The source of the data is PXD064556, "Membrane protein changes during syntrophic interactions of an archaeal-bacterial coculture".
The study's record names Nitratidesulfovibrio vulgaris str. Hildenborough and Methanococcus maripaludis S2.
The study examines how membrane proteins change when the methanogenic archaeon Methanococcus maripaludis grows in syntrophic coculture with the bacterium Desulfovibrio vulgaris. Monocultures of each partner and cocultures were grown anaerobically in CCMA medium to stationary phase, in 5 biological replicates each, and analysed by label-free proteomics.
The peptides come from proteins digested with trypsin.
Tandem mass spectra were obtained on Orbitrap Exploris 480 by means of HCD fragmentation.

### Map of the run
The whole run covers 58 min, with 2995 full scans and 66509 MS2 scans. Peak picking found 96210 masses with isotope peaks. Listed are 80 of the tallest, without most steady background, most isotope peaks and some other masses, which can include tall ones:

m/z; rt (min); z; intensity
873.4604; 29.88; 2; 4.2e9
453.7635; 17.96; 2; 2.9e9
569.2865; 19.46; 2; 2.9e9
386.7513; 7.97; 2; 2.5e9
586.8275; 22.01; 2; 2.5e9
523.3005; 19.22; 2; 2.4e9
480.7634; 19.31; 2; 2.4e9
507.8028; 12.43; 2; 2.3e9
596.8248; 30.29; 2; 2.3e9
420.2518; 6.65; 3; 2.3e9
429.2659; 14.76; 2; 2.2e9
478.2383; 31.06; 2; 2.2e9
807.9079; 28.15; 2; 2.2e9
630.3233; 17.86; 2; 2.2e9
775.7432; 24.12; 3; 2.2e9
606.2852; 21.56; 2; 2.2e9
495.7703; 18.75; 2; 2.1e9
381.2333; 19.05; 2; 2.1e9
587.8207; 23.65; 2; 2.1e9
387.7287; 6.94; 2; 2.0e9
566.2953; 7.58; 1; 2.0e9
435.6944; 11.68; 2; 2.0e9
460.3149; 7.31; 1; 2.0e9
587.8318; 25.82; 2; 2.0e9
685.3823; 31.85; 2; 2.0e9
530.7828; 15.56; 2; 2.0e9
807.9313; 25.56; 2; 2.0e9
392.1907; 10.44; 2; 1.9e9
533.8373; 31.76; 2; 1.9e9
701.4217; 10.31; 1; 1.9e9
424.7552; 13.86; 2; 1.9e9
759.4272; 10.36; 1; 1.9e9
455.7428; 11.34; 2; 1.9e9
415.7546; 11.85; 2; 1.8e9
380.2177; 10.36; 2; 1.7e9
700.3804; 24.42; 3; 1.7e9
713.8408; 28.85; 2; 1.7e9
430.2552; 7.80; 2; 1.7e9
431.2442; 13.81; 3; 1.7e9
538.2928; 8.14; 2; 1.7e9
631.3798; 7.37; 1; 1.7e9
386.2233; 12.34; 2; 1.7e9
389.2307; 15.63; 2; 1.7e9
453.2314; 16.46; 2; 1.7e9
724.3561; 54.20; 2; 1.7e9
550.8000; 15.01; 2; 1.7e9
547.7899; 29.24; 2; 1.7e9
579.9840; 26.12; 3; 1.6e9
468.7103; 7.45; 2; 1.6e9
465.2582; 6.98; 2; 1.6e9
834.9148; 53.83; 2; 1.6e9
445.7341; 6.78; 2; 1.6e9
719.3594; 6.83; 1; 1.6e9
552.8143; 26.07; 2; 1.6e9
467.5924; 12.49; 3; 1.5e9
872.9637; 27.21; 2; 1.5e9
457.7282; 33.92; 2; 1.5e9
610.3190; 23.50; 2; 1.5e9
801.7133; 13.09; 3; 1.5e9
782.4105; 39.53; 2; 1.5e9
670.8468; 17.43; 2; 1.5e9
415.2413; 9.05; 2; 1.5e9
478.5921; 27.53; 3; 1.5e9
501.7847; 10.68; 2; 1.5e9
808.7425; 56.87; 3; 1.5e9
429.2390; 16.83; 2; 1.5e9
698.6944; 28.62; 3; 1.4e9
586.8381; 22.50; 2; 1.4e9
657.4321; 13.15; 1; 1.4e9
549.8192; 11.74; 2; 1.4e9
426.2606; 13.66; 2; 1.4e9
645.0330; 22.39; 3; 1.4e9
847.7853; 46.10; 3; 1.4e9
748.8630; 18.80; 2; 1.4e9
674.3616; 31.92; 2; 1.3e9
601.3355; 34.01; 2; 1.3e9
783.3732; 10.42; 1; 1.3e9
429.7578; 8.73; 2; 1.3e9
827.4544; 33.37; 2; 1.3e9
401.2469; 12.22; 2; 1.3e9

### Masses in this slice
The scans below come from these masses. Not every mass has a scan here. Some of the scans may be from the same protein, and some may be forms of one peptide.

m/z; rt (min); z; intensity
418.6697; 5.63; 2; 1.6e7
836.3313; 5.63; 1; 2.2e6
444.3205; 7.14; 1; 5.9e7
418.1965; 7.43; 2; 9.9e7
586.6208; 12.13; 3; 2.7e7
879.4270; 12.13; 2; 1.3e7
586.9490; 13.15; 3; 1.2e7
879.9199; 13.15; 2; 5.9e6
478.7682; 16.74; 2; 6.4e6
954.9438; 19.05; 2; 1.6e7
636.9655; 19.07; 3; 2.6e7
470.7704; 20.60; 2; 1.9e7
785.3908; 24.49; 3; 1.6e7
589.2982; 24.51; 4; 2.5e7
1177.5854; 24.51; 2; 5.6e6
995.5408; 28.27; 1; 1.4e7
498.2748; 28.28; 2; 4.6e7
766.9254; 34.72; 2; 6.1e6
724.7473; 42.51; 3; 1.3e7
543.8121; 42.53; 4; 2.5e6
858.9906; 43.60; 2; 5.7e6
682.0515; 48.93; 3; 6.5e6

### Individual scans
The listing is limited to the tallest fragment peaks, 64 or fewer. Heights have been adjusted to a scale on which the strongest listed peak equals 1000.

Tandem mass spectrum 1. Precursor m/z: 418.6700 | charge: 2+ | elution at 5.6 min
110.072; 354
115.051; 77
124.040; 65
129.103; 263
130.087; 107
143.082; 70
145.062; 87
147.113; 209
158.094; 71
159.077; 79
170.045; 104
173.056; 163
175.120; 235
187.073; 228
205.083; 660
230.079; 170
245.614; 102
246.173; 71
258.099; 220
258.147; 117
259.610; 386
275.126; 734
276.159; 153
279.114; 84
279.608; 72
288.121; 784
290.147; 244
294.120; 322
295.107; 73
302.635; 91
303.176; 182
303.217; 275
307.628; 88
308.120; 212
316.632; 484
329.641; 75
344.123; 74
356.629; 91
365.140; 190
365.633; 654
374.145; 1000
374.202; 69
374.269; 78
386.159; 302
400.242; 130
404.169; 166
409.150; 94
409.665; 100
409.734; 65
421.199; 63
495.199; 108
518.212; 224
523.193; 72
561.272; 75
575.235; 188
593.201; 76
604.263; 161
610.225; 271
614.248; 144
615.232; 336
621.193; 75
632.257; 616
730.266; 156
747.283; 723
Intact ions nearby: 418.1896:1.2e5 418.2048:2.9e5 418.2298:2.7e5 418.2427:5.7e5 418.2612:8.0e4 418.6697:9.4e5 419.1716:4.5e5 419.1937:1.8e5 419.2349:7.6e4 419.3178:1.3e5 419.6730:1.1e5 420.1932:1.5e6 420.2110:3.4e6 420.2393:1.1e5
Candidate sequences:
1. HHENGGDA: 0.98
Protein: Riboflavin biosynthesis protein RibBA (ribAB, Q72CT4, Nitratidesulfovibrio vulgaris)
What each peak is: y2 205.083, b2 275.126, b3 404.169, b4 518.212, b4^2+ 259.610, b5 575.235, b5^2+ 288.121, b6 632.257, b6^2+ 316.632, b7 747.283, b7^2+ 374.145, y2-H2O 187.073, b3-H2O 386.159, b5-H2O^2+ 279.114, b5-NH3^2+ 279.608, b6-H2O 614.248, b6-NH3 615.232, b6-H2O^2+ 307.628, b6-NH3^2+ 308.120, b7-H2O^2+ 365.140, b7-NH3^2+ 365.633, a6 604.263, parent-H2O^2+ 409.665, int(GG) 115.051, int(GD-CO) 145.062, int(GD) 173.056, int(GGD) 230.079, int(NGGD) 344.123, immonium H 110.072

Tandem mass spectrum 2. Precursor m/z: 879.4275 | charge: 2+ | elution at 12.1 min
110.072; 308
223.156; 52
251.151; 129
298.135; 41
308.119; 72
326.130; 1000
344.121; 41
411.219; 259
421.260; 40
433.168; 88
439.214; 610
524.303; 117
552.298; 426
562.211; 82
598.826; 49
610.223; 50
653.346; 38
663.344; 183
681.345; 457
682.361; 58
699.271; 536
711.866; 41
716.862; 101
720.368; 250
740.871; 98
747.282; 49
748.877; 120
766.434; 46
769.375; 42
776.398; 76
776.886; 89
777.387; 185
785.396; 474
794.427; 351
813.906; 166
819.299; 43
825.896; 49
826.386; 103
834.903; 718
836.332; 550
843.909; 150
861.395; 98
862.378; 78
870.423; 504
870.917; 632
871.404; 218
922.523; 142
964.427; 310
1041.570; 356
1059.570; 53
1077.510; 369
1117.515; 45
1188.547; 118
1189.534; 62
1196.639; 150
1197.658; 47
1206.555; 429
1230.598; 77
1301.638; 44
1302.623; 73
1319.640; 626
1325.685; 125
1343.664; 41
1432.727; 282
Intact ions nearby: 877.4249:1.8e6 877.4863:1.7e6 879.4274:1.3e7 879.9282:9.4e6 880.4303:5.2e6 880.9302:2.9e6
Relative to scan 1, the neutral mass is about 921.51 Da heavier. Shifted by that mass, divided by the ion's charge: scan 1's b2 to 1196.639 (b10 here), b3 to 1325.685 (b11 here), b4^2+ to 720.368 (b12^2+ here), b5^2+ to 748.877 (b13^2+ here), b6^2+ to 777.387 (b14^2+ here).
Candidate sequences:
1. MGHLLELKHHENGGDA: 0.99
Protein: Riboflavin biosynthesis protein RibBA (ribAB, Q72CT4, Nitratidesulfovibrio vulgaris)
What each peak is: y5 433.168, y6 562.211, y7 699.271, y8 836.332, y9 964.427, y10 1077.510, y11 1206.555, y12 1319.640, y13 1432.727, y13^2+ 716.862, y14^2+ 785.396, y15^2+ 813.906, b3 326.130, b4 439.214, b5 552.298, b6 681.345, b7 794.427, b8 922.523, b10 1196.639, b10^2+ 598.826, b11 1325.685, b11^2+ 663.344, b12^2+ 720.368, b13^2+ 748.877, b14^2+ 777.387, b15^2+ 834.903, y8-NH3 819.299, y11-H2O 1188.547, y11-NH3 1189.534, y12-H2O 1301.638, y12-NH3 1302.623, y14-NH3^2+ 776.886, b3-H2O 308.119, b9-H2O 1041.570, b15-H2O^2+ 825.896, b15-NH3^2+ 826.386, a3 298.135, a4 411.219, a5 524.303, a6 653.346, a7 766.434, parent-H2O^2+ 870.423, parent-NH3^2+ 870.917, int(HL-CO) 223.156, int(HL) 251.151, int(NGGD) 344.121, int(GHLL) 421.260, immonium H 110.072

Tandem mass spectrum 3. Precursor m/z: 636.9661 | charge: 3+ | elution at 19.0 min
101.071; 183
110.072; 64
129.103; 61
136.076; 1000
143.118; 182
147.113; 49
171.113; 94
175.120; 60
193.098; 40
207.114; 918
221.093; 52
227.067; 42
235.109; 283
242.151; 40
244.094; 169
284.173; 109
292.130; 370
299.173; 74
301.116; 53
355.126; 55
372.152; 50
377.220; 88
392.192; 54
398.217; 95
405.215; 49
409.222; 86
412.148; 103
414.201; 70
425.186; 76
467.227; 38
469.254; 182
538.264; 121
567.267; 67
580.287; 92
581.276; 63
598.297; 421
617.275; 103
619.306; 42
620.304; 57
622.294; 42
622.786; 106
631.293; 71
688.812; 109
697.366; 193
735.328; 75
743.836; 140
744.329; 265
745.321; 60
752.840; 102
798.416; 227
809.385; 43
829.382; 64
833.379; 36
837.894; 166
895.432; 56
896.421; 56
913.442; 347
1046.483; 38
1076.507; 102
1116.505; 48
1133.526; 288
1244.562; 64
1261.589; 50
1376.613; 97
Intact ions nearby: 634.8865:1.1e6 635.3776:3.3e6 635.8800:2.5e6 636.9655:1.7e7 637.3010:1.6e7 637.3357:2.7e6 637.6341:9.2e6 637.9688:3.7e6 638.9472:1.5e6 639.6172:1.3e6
Candidate sequences:
1. AYGLQDQGYDTVEANHK: 0.99
Protein: Riboflavin biosynthesis protein RibBA (ribAB, Q72CT4, Nitratidesulfovibrio vulgaris)
What each peak is: y1 147.113, y2 284.173, y3 398.217, y4 469.254, y5 598.297, y6 697.366, y7 798.416, y8 913.442, y9 1076.507, y10 1133.526, y10^2+ 567.267, y11 1261.589, y11^2+ 631.293, y12 1376.613, y12^2+ 688.812, y13^2+ 752.840, y14^2+ 809.385, y15^2+ 837.894, b2 235.109, b3 292.130, b4 405.215, b8 833.379, y1-H2O 129.103, y5-H2O 580.287, y5-NH3 581.276, y8-H2O 895.432, y8-NH3 896.421, y10-NH3 1116.505, y11-NH3 1244.562, y11-H2O^2+ 622.294, y11-NH3^2+ 622.786, y13-H2O^2+ 743.836, y13-NH3^2+ 744.329, y15-NH3^2+ 829.382, a2 207.114, a4 377.220, int(GL-CO) 143.118, int(GL) 171.113, int(YG-CO) 193.098, int(YG) 221.093, int(LQ) 242.151, int(QD) 244.094, int(GLQ) 299.173, int(DQG) 301.116, int(QDQ) 372.152, int(GLQD) 414.201, immonium Q 101.071, immonium H 110.072, immonium Y 136.076

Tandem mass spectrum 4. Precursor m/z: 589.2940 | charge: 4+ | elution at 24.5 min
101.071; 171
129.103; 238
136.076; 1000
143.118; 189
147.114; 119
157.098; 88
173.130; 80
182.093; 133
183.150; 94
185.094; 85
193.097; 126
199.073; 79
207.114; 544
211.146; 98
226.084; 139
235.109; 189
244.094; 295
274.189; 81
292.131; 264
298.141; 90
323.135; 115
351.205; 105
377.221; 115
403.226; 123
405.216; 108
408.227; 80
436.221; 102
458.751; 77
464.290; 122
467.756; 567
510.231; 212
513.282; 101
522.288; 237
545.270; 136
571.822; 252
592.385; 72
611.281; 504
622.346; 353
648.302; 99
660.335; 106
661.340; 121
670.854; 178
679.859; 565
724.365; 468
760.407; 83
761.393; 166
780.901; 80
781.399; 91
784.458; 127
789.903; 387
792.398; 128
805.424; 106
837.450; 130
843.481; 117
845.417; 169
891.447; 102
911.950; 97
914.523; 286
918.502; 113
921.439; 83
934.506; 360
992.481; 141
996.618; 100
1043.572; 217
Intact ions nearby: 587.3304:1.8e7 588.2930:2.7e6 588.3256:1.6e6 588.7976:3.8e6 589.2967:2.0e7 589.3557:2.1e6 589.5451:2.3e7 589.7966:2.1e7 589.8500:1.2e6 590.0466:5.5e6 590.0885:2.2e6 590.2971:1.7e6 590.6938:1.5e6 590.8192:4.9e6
Against scan 3, this peptide measures about 445.27 Da heavier. Shared peaks include that scan's b2, b3, b4 and y1. Moved by the same mass, divided by the ion's charge: that scan's y3 to 843.481 (y7 here), y4 to 914.523 (y8 here), y5 to 1043.572 (y9 here), y10^2+ to 789.903 (y14^2+ here).
Candidate sequences:
1. AYGLQDQGYDTVEANHKLGFK: 0.99
Protein: Riboflavin biosynthesis protein RibBA (ribAB, Q72CT4, Nitratidesulfovibrio vulgaris)
What each peak is: y1 147.114, y3 351.205, y4 464.290, y5 592.385, y7 843.481, y8 914.523, y9 1043.572, y9^2+ 522.288, y10^2+ 571.822, y11^2+ 622.346, y12^2+ 679.859, y13^2+ 761.393, y14^2+ 789.903, b2 235.109, b3 292.131, b4 405.216, b6 648.302, y1-H2O 129.103, y9-H2O^2+ 513.282, y12-H2O^2+ 670.854, y14-H2O^2+ 780.901, y15-NH3^2+ 845.417, a2 207.114, a4 377.221, int(QD) 244.094, immonium Q 101.071, immonium Y 136.076, y14-H2O^2+ M+1 781.399

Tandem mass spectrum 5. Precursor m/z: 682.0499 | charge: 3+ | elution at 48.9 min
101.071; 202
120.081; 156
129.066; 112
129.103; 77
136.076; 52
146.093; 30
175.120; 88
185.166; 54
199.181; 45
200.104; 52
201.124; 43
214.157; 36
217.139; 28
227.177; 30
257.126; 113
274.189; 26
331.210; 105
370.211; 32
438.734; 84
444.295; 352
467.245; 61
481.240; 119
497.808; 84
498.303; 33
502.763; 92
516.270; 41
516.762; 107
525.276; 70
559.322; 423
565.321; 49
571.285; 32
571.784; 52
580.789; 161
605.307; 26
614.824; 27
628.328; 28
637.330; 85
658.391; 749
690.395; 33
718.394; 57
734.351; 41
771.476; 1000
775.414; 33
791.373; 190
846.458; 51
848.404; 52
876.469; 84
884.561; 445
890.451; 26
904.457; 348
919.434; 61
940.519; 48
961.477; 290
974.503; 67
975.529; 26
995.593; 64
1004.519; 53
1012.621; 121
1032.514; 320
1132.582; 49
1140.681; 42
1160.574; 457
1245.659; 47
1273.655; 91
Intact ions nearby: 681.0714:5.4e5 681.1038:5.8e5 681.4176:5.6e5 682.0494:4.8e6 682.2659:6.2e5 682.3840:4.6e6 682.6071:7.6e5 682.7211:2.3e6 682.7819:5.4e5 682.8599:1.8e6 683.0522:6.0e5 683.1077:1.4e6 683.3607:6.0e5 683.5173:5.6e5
Candidate sequences:
1. ADLRDYGIGAQILVDLGVR: 0.99
Protein: Riboflavin biosynthesis protein RibBA (ribAB, Q72CT4, Nitratidesulfovibrio vulgaris)
What each peak is: y1 175.120, y2 274.189, y3 331.210, y4 444.295, y5 559.322, y6 658.391, y7 771.476, y8 884.561, y9 1012.621, y11 1140.681, b5 571.285, b6 734.351, b7 791.373, b8 904.457, b9 961.477, b9^2+ 481.240, b10 1032.514, b10^2+ 516.762, b11 1160.574, b11^2+ 580.789, b12 1273.655, b12^2+ 637.330, y9-NH3 995.593, y9-H2O^2+ 497.808, y9-NH3^2+ 498.303, b11-H2O^2+ 571.784, b12-H2O^2+ 628.328, a10 1004.519, a11 1132.582, a12 1245.659, int(GA) 129.066, int(IL-CO) 199.181, int(AQ) 200.104, int(IL) 227.177, int(GAQ) 257.126, int(IGAQ) 370.211, immonium Q 101.071, immonium Y 136.076

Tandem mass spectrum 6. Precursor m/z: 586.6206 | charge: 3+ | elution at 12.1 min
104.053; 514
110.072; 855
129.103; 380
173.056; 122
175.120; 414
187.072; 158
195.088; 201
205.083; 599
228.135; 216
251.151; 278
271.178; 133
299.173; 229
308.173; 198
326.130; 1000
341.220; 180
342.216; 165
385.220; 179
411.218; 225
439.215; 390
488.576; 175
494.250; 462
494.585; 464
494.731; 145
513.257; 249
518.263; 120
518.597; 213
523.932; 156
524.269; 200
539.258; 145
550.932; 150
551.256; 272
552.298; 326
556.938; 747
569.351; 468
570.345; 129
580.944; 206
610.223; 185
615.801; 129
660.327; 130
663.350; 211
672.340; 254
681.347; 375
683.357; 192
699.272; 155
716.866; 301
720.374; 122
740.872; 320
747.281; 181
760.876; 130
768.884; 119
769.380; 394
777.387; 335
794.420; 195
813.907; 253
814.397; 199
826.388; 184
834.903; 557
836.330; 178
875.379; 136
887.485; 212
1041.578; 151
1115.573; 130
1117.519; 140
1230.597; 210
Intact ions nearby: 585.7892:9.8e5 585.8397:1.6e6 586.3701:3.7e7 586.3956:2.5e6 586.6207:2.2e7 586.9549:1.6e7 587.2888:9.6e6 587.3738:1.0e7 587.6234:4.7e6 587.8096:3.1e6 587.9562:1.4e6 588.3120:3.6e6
The same neutral mass as scan 2, in a different charge state and at about the same time. The peaks in common include that scan's b11^2+, b12^2+, b14^2+, b15^2+, y7, y8, y13^2+ and y15^2+.
Candidate sequences:
1. MGHLLELKHHENGGDA: 0.99
Protein: Riboflavin biosynthesis protein RibBA (ribAB, Q72CT4, Nitratidesulfovibrio vulgaris)
What each peak is: y2 205.083, y7 699.272, y8 836.330, y10^2+ 539.258, y12^2+ 660.327, y13^2+ 716.866, y14^3+ 523.932, y15^2+ 813.907, b3 326.130, b4 439.215, b5 552.298, b6 681.347, b7 794.420, b11^2+ 663.350, b12^2+ 720.374, b14^2+ 777.387, b15^2+ 834.903, y2-H2O 187.072, b9-H2O 1041.578, b14-NH3^2+ 768.884, b15-NH3^2+ 826.388, a4 411.218, parent-NH3^3+ 580.944, int(GD) 173.056, int(GH) 195.088, int(HL) 251.151, int(GHL) 308.173, immonium M 104.053, immonium H 110.072, y14^3+ M+1 524.269

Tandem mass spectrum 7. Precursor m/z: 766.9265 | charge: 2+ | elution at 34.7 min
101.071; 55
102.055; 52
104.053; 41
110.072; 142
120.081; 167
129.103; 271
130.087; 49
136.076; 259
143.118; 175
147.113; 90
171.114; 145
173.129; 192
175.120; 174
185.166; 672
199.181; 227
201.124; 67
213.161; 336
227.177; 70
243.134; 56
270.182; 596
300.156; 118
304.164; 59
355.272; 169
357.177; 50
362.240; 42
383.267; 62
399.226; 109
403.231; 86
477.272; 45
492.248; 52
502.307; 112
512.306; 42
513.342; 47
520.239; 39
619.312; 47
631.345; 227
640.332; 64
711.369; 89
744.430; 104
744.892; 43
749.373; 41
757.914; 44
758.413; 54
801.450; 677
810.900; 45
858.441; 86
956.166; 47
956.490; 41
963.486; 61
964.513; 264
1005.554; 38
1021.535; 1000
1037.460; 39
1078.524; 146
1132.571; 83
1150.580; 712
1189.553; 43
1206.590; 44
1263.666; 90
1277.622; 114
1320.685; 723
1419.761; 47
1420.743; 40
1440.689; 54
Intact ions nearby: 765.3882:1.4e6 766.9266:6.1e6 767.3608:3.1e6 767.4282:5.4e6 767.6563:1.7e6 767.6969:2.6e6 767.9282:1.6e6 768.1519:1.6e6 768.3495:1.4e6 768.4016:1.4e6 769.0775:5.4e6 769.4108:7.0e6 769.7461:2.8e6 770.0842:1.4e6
Candidate sequences:
1. IVGLEGYGIEVVER: 0.99
Protein: Riboflavin biosynthesis protein RibBA (ribAB, Q72CT4, Nitratidesulfovibrio vulgaris)
What each peak is: y1 175.120, y2 304.164, y3 403.231, y5 631.345, y6 744.430, y7 801.450, y8 964.513, y9 1021.535, y10 1150.580, y11 1263.666, y12 1320.685, y13 1419.761, b2 213.161, b3 270.182, b4 383.267, b5 512.306, y10-H2O 1132.571, a2 185.166, a4 355.272, parent-H2O^2+ 757.914, parent-NH3^2+ 758.413, int(GL-CO) 143.118, int(GL) 171.114, int(LE) 243.134, int(GLE) 300.156, int(GLEG) 357.177, int(VGLE) 399.226, immonium E 102.055, immonium Y 136.076

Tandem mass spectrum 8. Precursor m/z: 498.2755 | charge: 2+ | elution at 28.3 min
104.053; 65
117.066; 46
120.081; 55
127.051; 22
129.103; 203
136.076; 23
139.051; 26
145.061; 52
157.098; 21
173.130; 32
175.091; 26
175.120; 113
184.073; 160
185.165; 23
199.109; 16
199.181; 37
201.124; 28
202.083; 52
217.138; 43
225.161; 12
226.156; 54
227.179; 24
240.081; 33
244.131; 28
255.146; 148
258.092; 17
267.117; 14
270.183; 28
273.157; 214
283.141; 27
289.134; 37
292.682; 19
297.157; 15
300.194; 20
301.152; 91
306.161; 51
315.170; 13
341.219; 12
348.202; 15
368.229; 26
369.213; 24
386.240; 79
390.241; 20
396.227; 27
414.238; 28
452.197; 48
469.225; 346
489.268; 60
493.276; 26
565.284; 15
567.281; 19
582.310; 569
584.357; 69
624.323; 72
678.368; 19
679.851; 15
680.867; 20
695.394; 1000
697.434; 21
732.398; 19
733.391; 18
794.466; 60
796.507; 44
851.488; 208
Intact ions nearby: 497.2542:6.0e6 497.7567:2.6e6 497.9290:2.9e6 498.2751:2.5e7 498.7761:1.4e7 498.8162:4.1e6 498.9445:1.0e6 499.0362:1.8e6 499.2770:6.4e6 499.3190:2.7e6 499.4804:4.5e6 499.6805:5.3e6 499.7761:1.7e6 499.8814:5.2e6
Candidate sequences:
1. GSGVLLYMR: 0.99
Protein: Riboflavin biosynthesis protein RibBA (ribAB, Q72CT4, Nitratidesulfovibrio vulgaris)
What each peak is: y1 175.120, y2 306.161, y3 469.225, y4 582.310, y5 695.394, y5^2+ 348.202, y6 794.466, y7 851.488, b2 145.061, b3 202.083, b4 301.152, b5 414.238, y2-NH3 289.134, y3-NH3 452.197, y4-NH3 565.284, y5-NH3 678.368, b2-H2O 127.051, b3-H2O 184.073, b4-H2O 283.141, b5-H2O 396.227, a2 117.066, a4 273.157, a5 386.240, parent-H2O^2+ 489.268, int(GV-CO) 129.103, int(GV) 157.098, int(LL-CO) 199.181, int(LL) 227.179, int(SGV) 244.131, int(GVL) 270.183, int(LLY) 390.241, immonium M 104.053, immonium Y 136.076

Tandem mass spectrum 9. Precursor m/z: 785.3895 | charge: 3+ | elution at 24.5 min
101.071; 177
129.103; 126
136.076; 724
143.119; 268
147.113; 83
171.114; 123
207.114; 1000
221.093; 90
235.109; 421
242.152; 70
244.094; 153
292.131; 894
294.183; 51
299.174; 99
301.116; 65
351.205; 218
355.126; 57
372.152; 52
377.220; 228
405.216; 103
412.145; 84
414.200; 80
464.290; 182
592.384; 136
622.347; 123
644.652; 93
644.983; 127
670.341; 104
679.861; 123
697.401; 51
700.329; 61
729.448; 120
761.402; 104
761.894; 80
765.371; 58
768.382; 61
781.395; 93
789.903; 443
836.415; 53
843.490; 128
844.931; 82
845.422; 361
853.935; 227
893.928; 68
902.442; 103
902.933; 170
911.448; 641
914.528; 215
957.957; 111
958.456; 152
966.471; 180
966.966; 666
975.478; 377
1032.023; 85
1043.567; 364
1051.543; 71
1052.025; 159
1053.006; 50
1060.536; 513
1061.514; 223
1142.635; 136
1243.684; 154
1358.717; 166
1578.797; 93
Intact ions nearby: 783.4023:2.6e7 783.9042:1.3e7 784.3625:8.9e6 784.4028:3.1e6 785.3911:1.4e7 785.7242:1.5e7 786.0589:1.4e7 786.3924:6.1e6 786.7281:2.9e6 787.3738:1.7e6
The same neutral mass as scan 4, in a different charge state and at about the same time. Shared peaks include that scan's y4, y5, y7, y8, y9, y11^2+, y12^2+ and y14^2+.
Candidate sequences:
1. AYGLQDQGYDTVEANHKLGFK: 0.99
Protein: Riboflavin biosynthesis protein RibBA (ribAB, Q72CT4, Nitratidesulfovibrio vulgaris)
What each peak is: y1 147.113, y2 294.183, y3 351.205, y4 464.290, y5 592.384, y6 729.448, y7 843.490, y8 914.528, y9 1043.567, y10 1142.635, y11 1243.684, y11^2+ 622.347, y12 1358.717, y12^2+ 679.861, y14 1578.797, y14^2+ 789.903, y15^2+ 853.935, y16^2+ 911.448, y17^2+ 975.478, y18^2+ 1032.023, y19^2+ 1060.536, b2 235.109, b3 292.131, b4 405.216, y1-H2O 129.103, y14-NH3^2+ 781.395, y15-H2O^2+ 844.931, y15-NH3^2+ 845.422, y16-H2O^2+ 902.442, y16-NH3^2+ 902.933, y17-H2O^2+ 966.471, y17-NH3^2+ 966.966, y19-NH3^2+ 1052.025, a2 207.114, a4 377.220, int(GL-CO) 143.119, int(GL) 171.114, int(YG) 221.093, int(LQ) 242.152, int(QD) 244.094, int(GLQ) 299.174, int(DQG) 301.116, int(QDQ) 372.152, int(GLQD) 414.200, immonium Q 101.071, immonium Y 136.076

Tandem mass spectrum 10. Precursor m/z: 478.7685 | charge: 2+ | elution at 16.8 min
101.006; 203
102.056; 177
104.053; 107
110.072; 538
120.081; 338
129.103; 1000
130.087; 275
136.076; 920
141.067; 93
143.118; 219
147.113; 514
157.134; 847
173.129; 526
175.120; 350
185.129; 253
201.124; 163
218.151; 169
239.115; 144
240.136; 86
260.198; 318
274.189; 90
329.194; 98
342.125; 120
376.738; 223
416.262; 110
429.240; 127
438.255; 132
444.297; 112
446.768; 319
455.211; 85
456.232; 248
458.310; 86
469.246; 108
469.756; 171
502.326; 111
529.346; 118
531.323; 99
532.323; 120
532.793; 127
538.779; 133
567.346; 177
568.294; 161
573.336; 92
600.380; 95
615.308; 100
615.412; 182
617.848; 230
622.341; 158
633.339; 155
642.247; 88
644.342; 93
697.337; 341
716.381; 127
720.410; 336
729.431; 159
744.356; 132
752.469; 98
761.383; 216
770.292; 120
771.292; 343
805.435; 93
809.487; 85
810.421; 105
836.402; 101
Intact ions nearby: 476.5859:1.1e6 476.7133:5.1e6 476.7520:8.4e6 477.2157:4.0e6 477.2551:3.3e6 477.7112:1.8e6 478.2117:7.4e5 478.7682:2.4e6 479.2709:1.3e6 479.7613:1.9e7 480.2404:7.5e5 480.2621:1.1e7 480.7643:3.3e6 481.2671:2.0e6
Candidate sequences:
1. M(ox)GHLLELK: 0.99
Protein: Riboflavin biosynthesis protein RibBA (ribAB, Q72CT4, Nitratidesulfovibrio vulgaris)
What each peak is: y1 147.113, y2 260.198, y4 502.326, y5 615.412, y6 752.469, y6^2+ 376.738, y7 809.487, b3 342.125, b4 455.211, b5 568.294, b6 697.337, b7 810.421, y1-H2O 129.103, y1-NH3 130.087, b2-CH4SO 141.067, b6-CH4SO 633.339, parent-CH4SO^2+ 446.768, immonium E 102.056, immonium M 104.053, immonium H 110.072

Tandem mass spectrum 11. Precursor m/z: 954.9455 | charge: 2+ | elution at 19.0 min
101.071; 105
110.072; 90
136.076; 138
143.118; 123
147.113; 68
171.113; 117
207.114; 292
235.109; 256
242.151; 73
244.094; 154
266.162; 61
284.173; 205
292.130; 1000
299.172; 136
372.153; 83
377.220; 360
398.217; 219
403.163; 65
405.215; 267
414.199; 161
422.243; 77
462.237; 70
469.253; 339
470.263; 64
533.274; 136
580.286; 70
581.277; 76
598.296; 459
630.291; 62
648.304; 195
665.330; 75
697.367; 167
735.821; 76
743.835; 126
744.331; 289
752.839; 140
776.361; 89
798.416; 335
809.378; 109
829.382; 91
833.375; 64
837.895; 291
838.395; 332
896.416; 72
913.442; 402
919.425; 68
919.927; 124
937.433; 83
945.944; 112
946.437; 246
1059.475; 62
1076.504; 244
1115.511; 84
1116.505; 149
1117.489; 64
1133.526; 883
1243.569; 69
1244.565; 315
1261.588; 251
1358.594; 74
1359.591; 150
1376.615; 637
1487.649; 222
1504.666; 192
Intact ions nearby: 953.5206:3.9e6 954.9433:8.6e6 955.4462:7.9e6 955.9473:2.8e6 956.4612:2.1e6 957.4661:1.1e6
The same neutral mass as scan 3, at another charge and at about the same time. Recurring here: that scan's y8, y9, y10, y11, y12, y13^2+, y14^2+ and y15^2+.
Candidate sequences:
1. AYGLQDQGYDTVEANHK: 0.99
Protein: Riboflavin biosynthesis protein RibBA (ribAB, Q72CT4, Nitratidesulfovibrio vulgaris)
What each peak is: y1 147.113, y2 284.173, y3 398.217, y4 469.253, y5 598.296, y6 697.367, y7 798.416, y8 913.442, y9 1076.504, y10 1133.526, y11 1261.588, y12 1376.615, y13 1504.666, y13^2+ 752.839, y14^2+ 809.378, y15^2+ 837.895, y16^2+ 919.425, b2 235.109, b3 292.130, b4 405.215, b5 533.274, b6 648.304, b7 776.361, b8 833.375, y2-H2O 266.162, y5-H2O 580.286, y8-NH3 896.416, y9-NH3 1059.475, y10-H2O 1115.511, y10-NH3 1116.505, y11-H2O 1243.569, y11-NH3 1244.565, y12-H2O 1358.594, y12-NH3 1359.591, y13-NH3 1487.649, y13-H2O^2+ 743.835, y13-NH3^2+ 744.331, y15-NH3^2+ 829.382, b6-H2O 630.291, a2 207.114, a4 377.220, parent-H2O^2+ 945.944, parent-NH3^2+ 946.437, int(GL-CO) 143.118, int(GL) 171.113, int(LQ) 242.151, int(QD) 244.094, int(GLQ) 299.172, int(QDQ) 372.153, int(GLQD) 414.199, int(YGLQ) 462.237, immonium Q 101.071, immonium H 110.072, immonium Y 136.076, y15^2+ M+1 838.395, y16^2+ M+1 919.927

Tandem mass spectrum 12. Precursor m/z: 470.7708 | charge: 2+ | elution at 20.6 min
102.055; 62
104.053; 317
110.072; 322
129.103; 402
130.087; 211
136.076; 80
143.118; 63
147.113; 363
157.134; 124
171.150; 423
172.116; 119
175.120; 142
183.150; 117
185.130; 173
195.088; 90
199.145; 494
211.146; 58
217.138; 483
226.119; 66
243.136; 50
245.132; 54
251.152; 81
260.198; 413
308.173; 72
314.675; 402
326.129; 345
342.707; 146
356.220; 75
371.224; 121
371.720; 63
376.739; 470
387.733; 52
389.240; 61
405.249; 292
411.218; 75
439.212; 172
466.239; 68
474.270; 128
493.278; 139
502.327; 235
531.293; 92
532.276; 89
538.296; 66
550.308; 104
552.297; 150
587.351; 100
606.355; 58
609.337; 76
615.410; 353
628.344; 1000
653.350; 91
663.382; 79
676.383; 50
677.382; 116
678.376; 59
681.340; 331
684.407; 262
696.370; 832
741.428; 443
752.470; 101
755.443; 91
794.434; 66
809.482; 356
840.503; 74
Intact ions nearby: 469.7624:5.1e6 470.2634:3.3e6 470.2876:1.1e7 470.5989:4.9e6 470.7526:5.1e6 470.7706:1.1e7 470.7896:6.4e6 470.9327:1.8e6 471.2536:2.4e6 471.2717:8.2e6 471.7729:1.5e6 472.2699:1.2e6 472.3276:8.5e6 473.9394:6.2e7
Against scan 10, this peptide measures about 16.00 Da lighter. Shared peaks include that scan's y1, y2, y4, y5, y6 and y6^2+. Moved by the same mass: that scan's b3 to 326.129, b4 to 439.212, b5 to 552.297, b6 to 681.340.
Candidate sequences:
1. MGHLLELK: 0.99
Protein: Riboflavin biosynthesis protein RibBA (ribAB, Q72CT4, Nitratidesulfovibrio vulgaris)
What each peak is: y1 147.113, y2 260.198, y3 389.240, y4 502.327, y5 615.410, y6 752.470, y6^2+ 376.739, y7^2+ 405.249, b3 326.129, b4 439.212, b5 552.297, b6 681.340, y1-H2O 129.103, y1-NH3 130.087, a4 411.218, a6 653.350, int(GHL) 308.173, int(LLE) 356.220, int(HLLE) 493.278, immonium E 102.055, immonium M 104.053, immonium H 110.072
Likely also present: VVLPQVER (2+, m/z 470.29): y1 175.120, b2 199.145, y4 531.293, y5 628.344, y6 741.428, y7 840.503

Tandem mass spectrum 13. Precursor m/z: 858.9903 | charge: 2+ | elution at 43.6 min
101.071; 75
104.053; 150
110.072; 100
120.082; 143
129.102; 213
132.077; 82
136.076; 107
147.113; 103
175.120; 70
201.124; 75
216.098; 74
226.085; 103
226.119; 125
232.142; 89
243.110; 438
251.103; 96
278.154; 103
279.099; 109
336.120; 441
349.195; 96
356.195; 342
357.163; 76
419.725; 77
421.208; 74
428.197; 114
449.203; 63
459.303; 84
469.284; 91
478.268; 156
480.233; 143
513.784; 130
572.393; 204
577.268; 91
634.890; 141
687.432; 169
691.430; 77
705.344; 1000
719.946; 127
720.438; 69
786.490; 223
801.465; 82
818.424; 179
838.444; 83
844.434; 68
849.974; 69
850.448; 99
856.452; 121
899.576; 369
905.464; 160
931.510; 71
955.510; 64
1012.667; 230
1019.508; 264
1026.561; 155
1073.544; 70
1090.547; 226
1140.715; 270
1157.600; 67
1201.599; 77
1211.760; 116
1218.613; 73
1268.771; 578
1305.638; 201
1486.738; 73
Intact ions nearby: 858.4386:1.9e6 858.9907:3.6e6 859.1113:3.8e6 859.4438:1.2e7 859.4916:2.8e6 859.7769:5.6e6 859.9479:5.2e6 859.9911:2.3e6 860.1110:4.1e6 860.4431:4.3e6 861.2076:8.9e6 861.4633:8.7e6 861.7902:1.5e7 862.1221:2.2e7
Candidate sequences:
1. DYGIGAQILVDLGVRK: 0.99
Protein: Riboflavin biosynthesis protein RibBA (ribAB, Q72CT4, Nitratidesulfovibrio vulgaris)
What each peak is: y1 147.113, y4 459.303, y5 572.393, y7 786.490, y8 899.576, y9 1012.667, y10 1140.715, y11 1211.760, y12 1268.771, y12^2+ 634.890, y13^2+ 691.430, y14^2+ 719.946, y15^2+ 801.465, b2 279.099, b3 336.120, b4 449.203, b6 577.268, y1-H2O 129.102, a2 251.103, a4 421.208, parent-H2O^2+ 849.974, immonium Q 101.071, immonium Y 136.076
Likely also present: NQILTQSAVAMLSQANSLPQMAMK (3+, m/z 859.11): b2 243.110, y2 278.154, y3 349.195, b3 356.195, y4 480.233, y6 705.344, y7 818.424, b8 856.452, y8 905.464, y9 1019.508, b10 1026.561, y10 1090.547, b11 1157.600, y12 1305.638

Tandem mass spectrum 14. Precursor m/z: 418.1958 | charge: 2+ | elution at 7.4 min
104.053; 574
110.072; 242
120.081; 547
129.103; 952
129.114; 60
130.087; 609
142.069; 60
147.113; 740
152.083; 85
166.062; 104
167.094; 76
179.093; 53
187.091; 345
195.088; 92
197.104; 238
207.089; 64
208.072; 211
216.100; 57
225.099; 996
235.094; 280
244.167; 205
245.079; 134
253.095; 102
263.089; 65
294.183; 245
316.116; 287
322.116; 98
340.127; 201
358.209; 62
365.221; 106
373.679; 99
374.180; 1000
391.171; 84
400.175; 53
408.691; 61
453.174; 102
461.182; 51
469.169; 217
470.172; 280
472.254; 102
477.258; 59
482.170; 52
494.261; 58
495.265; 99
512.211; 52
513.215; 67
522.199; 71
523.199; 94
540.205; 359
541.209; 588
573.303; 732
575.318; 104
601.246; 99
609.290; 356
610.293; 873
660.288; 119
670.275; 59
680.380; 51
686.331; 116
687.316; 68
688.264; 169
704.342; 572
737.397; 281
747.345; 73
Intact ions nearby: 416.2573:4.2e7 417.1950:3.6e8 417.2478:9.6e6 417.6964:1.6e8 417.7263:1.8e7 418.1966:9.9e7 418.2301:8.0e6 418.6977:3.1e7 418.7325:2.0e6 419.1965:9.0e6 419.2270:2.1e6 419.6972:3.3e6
Candidate sequences:
1. MMTNNPK: 0.99
Protein: Riboflavin biosynthesis protein RibBA (ribAB, Q72CT4, Nitratidesulfovibrio vulgaris)
What each peak is: y1 147.113, y2 244.167, y3 358.209, y4 472.254, y5 573.303, y6 704.342, b2 263.089, y1-H2O 129.103, y1-NH3 130.087, y6-H2O 686.331, y6-NH3 687.316, b2-H2O 245.079, a2 235.094, int(MTNN) 461.182, immonium M 104.053
Likely also present: SHDEAFK (2+, m/z 417.19): b2 225.099, y2 294.183, b3 340.127, y3 365.221, b4 469.169, y4 494.261, b5 540.205, y5 609.290

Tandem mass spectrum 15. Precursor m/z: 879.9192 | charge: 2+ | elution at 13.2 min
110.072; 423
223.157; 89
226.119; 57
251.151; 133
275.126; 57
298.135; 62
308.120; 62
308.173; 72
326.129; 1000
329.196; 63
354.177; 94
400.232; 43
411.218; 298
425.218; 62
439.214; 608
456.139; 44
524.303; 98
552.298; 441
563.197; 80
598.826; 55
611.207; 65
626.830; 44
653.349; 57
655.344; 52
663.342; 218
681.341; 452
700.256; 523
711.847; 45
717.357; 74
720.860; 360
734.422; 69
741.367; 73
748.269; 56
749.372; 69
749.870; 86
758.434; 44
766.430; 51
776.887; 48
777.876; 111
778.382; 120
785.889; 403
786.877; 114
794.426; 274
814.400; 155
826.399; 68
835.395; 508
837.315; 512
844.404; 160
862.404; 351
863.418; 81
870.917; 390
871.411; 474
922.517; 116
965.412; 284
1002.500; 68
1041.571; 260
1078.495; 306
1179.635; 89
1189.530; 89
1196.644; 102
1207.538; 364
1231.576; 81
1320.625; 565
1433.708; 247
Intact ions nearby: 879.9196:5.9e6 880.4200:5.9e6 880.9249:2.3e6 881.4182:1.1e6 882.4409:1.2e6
Compared with scan 2, this peptide measures about 0.98 Da heavier. Recurring here: scan 2's b4, b5, b6, b7, b8, b10, b10^2+ and b11^2+. Shifted by that mass, divided by the ion's charge: that scan's b12^2+ to 720.860, b13^2+ to 749.372, b14^2+ to 777.876, b15^2+ to 835.395, y6 to 563.197.
Candidate sequences:
1. MGHLLELKHHEN(deam)GGDA: 0.99
Protein: Riboflavin biosynthesis protein RibBA (ribAB, Q72CT4, Nitratidesulfovibrio vulgaris)
What each peak is: y6 563.197, y7 700.256, y8 837.315, y9 965.412, y10 1078.495, y11 1207.538, y12 1320.625, y13 1433.708, y13^2+ 717.357, y14^2+ 785.889, y15^2+ 814.400, b3 326.129, b4 439.214, b5 552.298, b6 681.341, b7 794.426, b8 922.517, b10 1196.644, b10^2+ 598.826, b11^2+ 663.342, b12^2+ 720.860, b13^2+ 749.372, b14^2+ 777.876, b15^2+ 835.395, y11-H2O 1189.530, y14-H2O^2+ 776.887, b3-H2O 308.120, b9-H2O 1041.571, b12-H2O^2+ 711.847, a3 298.135, a4 411.218, a5 524.303, a6 653.349, a7 766.430, parent-H2O^2+ 870.917, parent-NH3^2+ 871.411, int(HL-CO) 223.157, int(HL) 251.151, int(HH) 275.126, int(GHL) 308.173, immonium H 110.072, b13^2+ M+1 749.870, b14^2+ M+1 778.382

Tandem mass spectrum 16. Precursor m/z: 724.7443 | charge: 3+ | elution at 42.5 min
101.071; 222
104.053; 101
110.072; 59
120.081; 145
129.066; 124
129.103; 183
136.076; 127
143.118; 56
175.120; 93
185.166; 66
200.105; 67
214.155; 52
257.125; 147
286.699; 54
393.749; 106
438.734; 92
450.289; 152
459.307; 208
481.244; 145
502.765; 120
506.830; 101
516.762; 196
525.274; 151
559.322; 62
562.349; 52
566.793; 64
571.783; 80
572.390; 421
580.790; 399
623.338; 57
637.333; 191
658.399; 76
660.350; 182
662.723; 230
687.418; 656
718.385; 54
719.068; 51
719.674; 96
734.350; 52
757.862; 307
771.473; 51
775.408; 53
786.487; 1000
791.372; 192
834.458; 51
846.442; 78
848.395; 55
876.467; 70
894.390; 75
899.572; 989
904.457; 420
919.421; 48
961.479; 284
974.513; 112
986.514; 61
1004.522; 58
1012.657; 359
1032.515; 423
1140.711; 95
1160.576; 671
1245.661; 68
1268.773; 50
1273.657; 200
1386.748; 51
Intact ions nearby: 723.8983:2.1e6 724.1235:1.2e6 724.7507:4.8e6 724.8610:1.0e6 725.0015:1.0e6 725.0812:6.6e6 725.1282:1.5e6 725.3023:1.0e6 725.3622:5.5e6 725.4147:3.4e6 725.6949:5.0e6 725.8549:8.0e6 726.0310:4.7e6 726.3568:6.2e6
Against scan 5, the neutral mass is about 128.08 Da heavier. Recurring here: scan 5's b9, b9^2+, b10, b10^2+, b11, b11^2+, b12 and b12^2+. Shifted by that mass: that scan's y4 to 572.390 (y5 here), y5 to 687.418 (y6 here), y6 to 786.487 (y7 here), y7 to 899.572 (y8 here), y8 to 1012.657 (y9 here).
Candidate sequences:
1. ADLRDYGIGAQILVDLGVRK: 0.99
Protein: Riboflavin biosynthesis protein RibBA (ribAB, Q72CT4, Nitratidesulfovibrio vulgaris)
What each peak is: y4 459.307, y5 572.390, y5^2+ 286.699, y6 687.418, y7 786.487, y7^2+ 393.749, y8 899.572, y8^2+ 450.289, y9 1012.657, y9^2+ 506.830, y10 1140.711, y12 1268.773, y18^3+ 662.723, b6 734.350, b7 791.372, b8 904.457, b9 961.479, b9^2+ 481.244, b10 1032.515, b10^2+ 516.762, b11 1160.576, b11^2+ 580.790, b12 1273.657, b12^2+ 637.333, b13 1386.748, y1-H2O 129.103, y10-NH3^2+ 562.349, b11-H2O^2+ 571.783, a8 876.467, a10 1004.522, a12 1245.661, parent-NH3^3+ 719.068, int(GA) 129.066, int(AQ) 200.105, int(GAQ) 257.125, immonium Q 101.071, immonium Y 136.076

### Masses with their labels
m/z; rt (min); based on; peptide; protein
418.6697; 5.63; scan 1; HHENGGDA; ribAB
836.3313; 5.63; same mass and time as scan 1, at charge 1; HHENGGDA; ribAB
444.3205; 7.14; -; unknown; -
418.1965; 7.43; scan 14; MMTNNPK; ribAB
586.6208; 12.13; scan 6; MGHLLELKHHENGGDA; ribAB
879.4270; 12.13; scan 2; MGHLLELKHHENGGDA; ribAB
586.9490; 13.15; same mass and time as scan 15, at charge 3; MGHLLELKHHEN(deam)GGDA; ribAB
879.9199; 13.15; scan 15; MGHLLELKHHEN(deam)GGDA; ribAB
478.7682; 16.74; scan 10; M(ox)GHLLELK; ribAB
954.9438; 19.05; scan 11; AYGLQDQGYDTVEANHK; ribAB
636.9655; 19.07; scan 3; AYGLQDQGYDTVEANHK; ribAB
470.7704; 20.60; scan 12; MGHLLELK; ribAB
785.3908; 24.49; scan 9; AYGLQDQGYDTVEANHKLGFK; ribAB
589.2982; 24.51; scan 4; AYGLQDQGYDTVEANHKLGFK; ribAB
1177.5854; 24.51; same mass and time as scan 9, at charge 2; AYGLQDQGYDTVEANHKLGFK; ribAB
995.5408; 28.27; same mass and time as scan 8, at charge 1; GSGVLLYMR; ribAB
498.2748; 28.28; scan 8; GSGVLLYMR; ribAB
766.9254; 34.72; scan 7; IVGLEGYGIEVVER; ribAB
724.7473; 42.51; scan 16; ADLRDYGIGAQILVDLGVRK; ribAB
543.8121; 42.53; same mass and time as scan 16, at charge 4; ADLRDYGIGAQILVDLGVRK; ribAB
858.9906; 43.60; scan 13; DYGIGAQILVDLGVRK; ribAB
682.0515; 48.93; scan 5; ADLRDYGIGAQILVDLGVR; ribAB

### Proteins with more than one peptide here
- Scans 1, 2, 3, 4, 5, 6, 7, 8, 9, 10, 11, 12, 13, 14, 15 and 16: 11 peptides of Riboflavin biosynthesis protein RibBA (ribAB, Q72CT4, Nitratidesulfovibrio vulgaris). These scans cover residues 286-294, 308-348, 351-357, 359-372 and 394-409 of its 409 residues.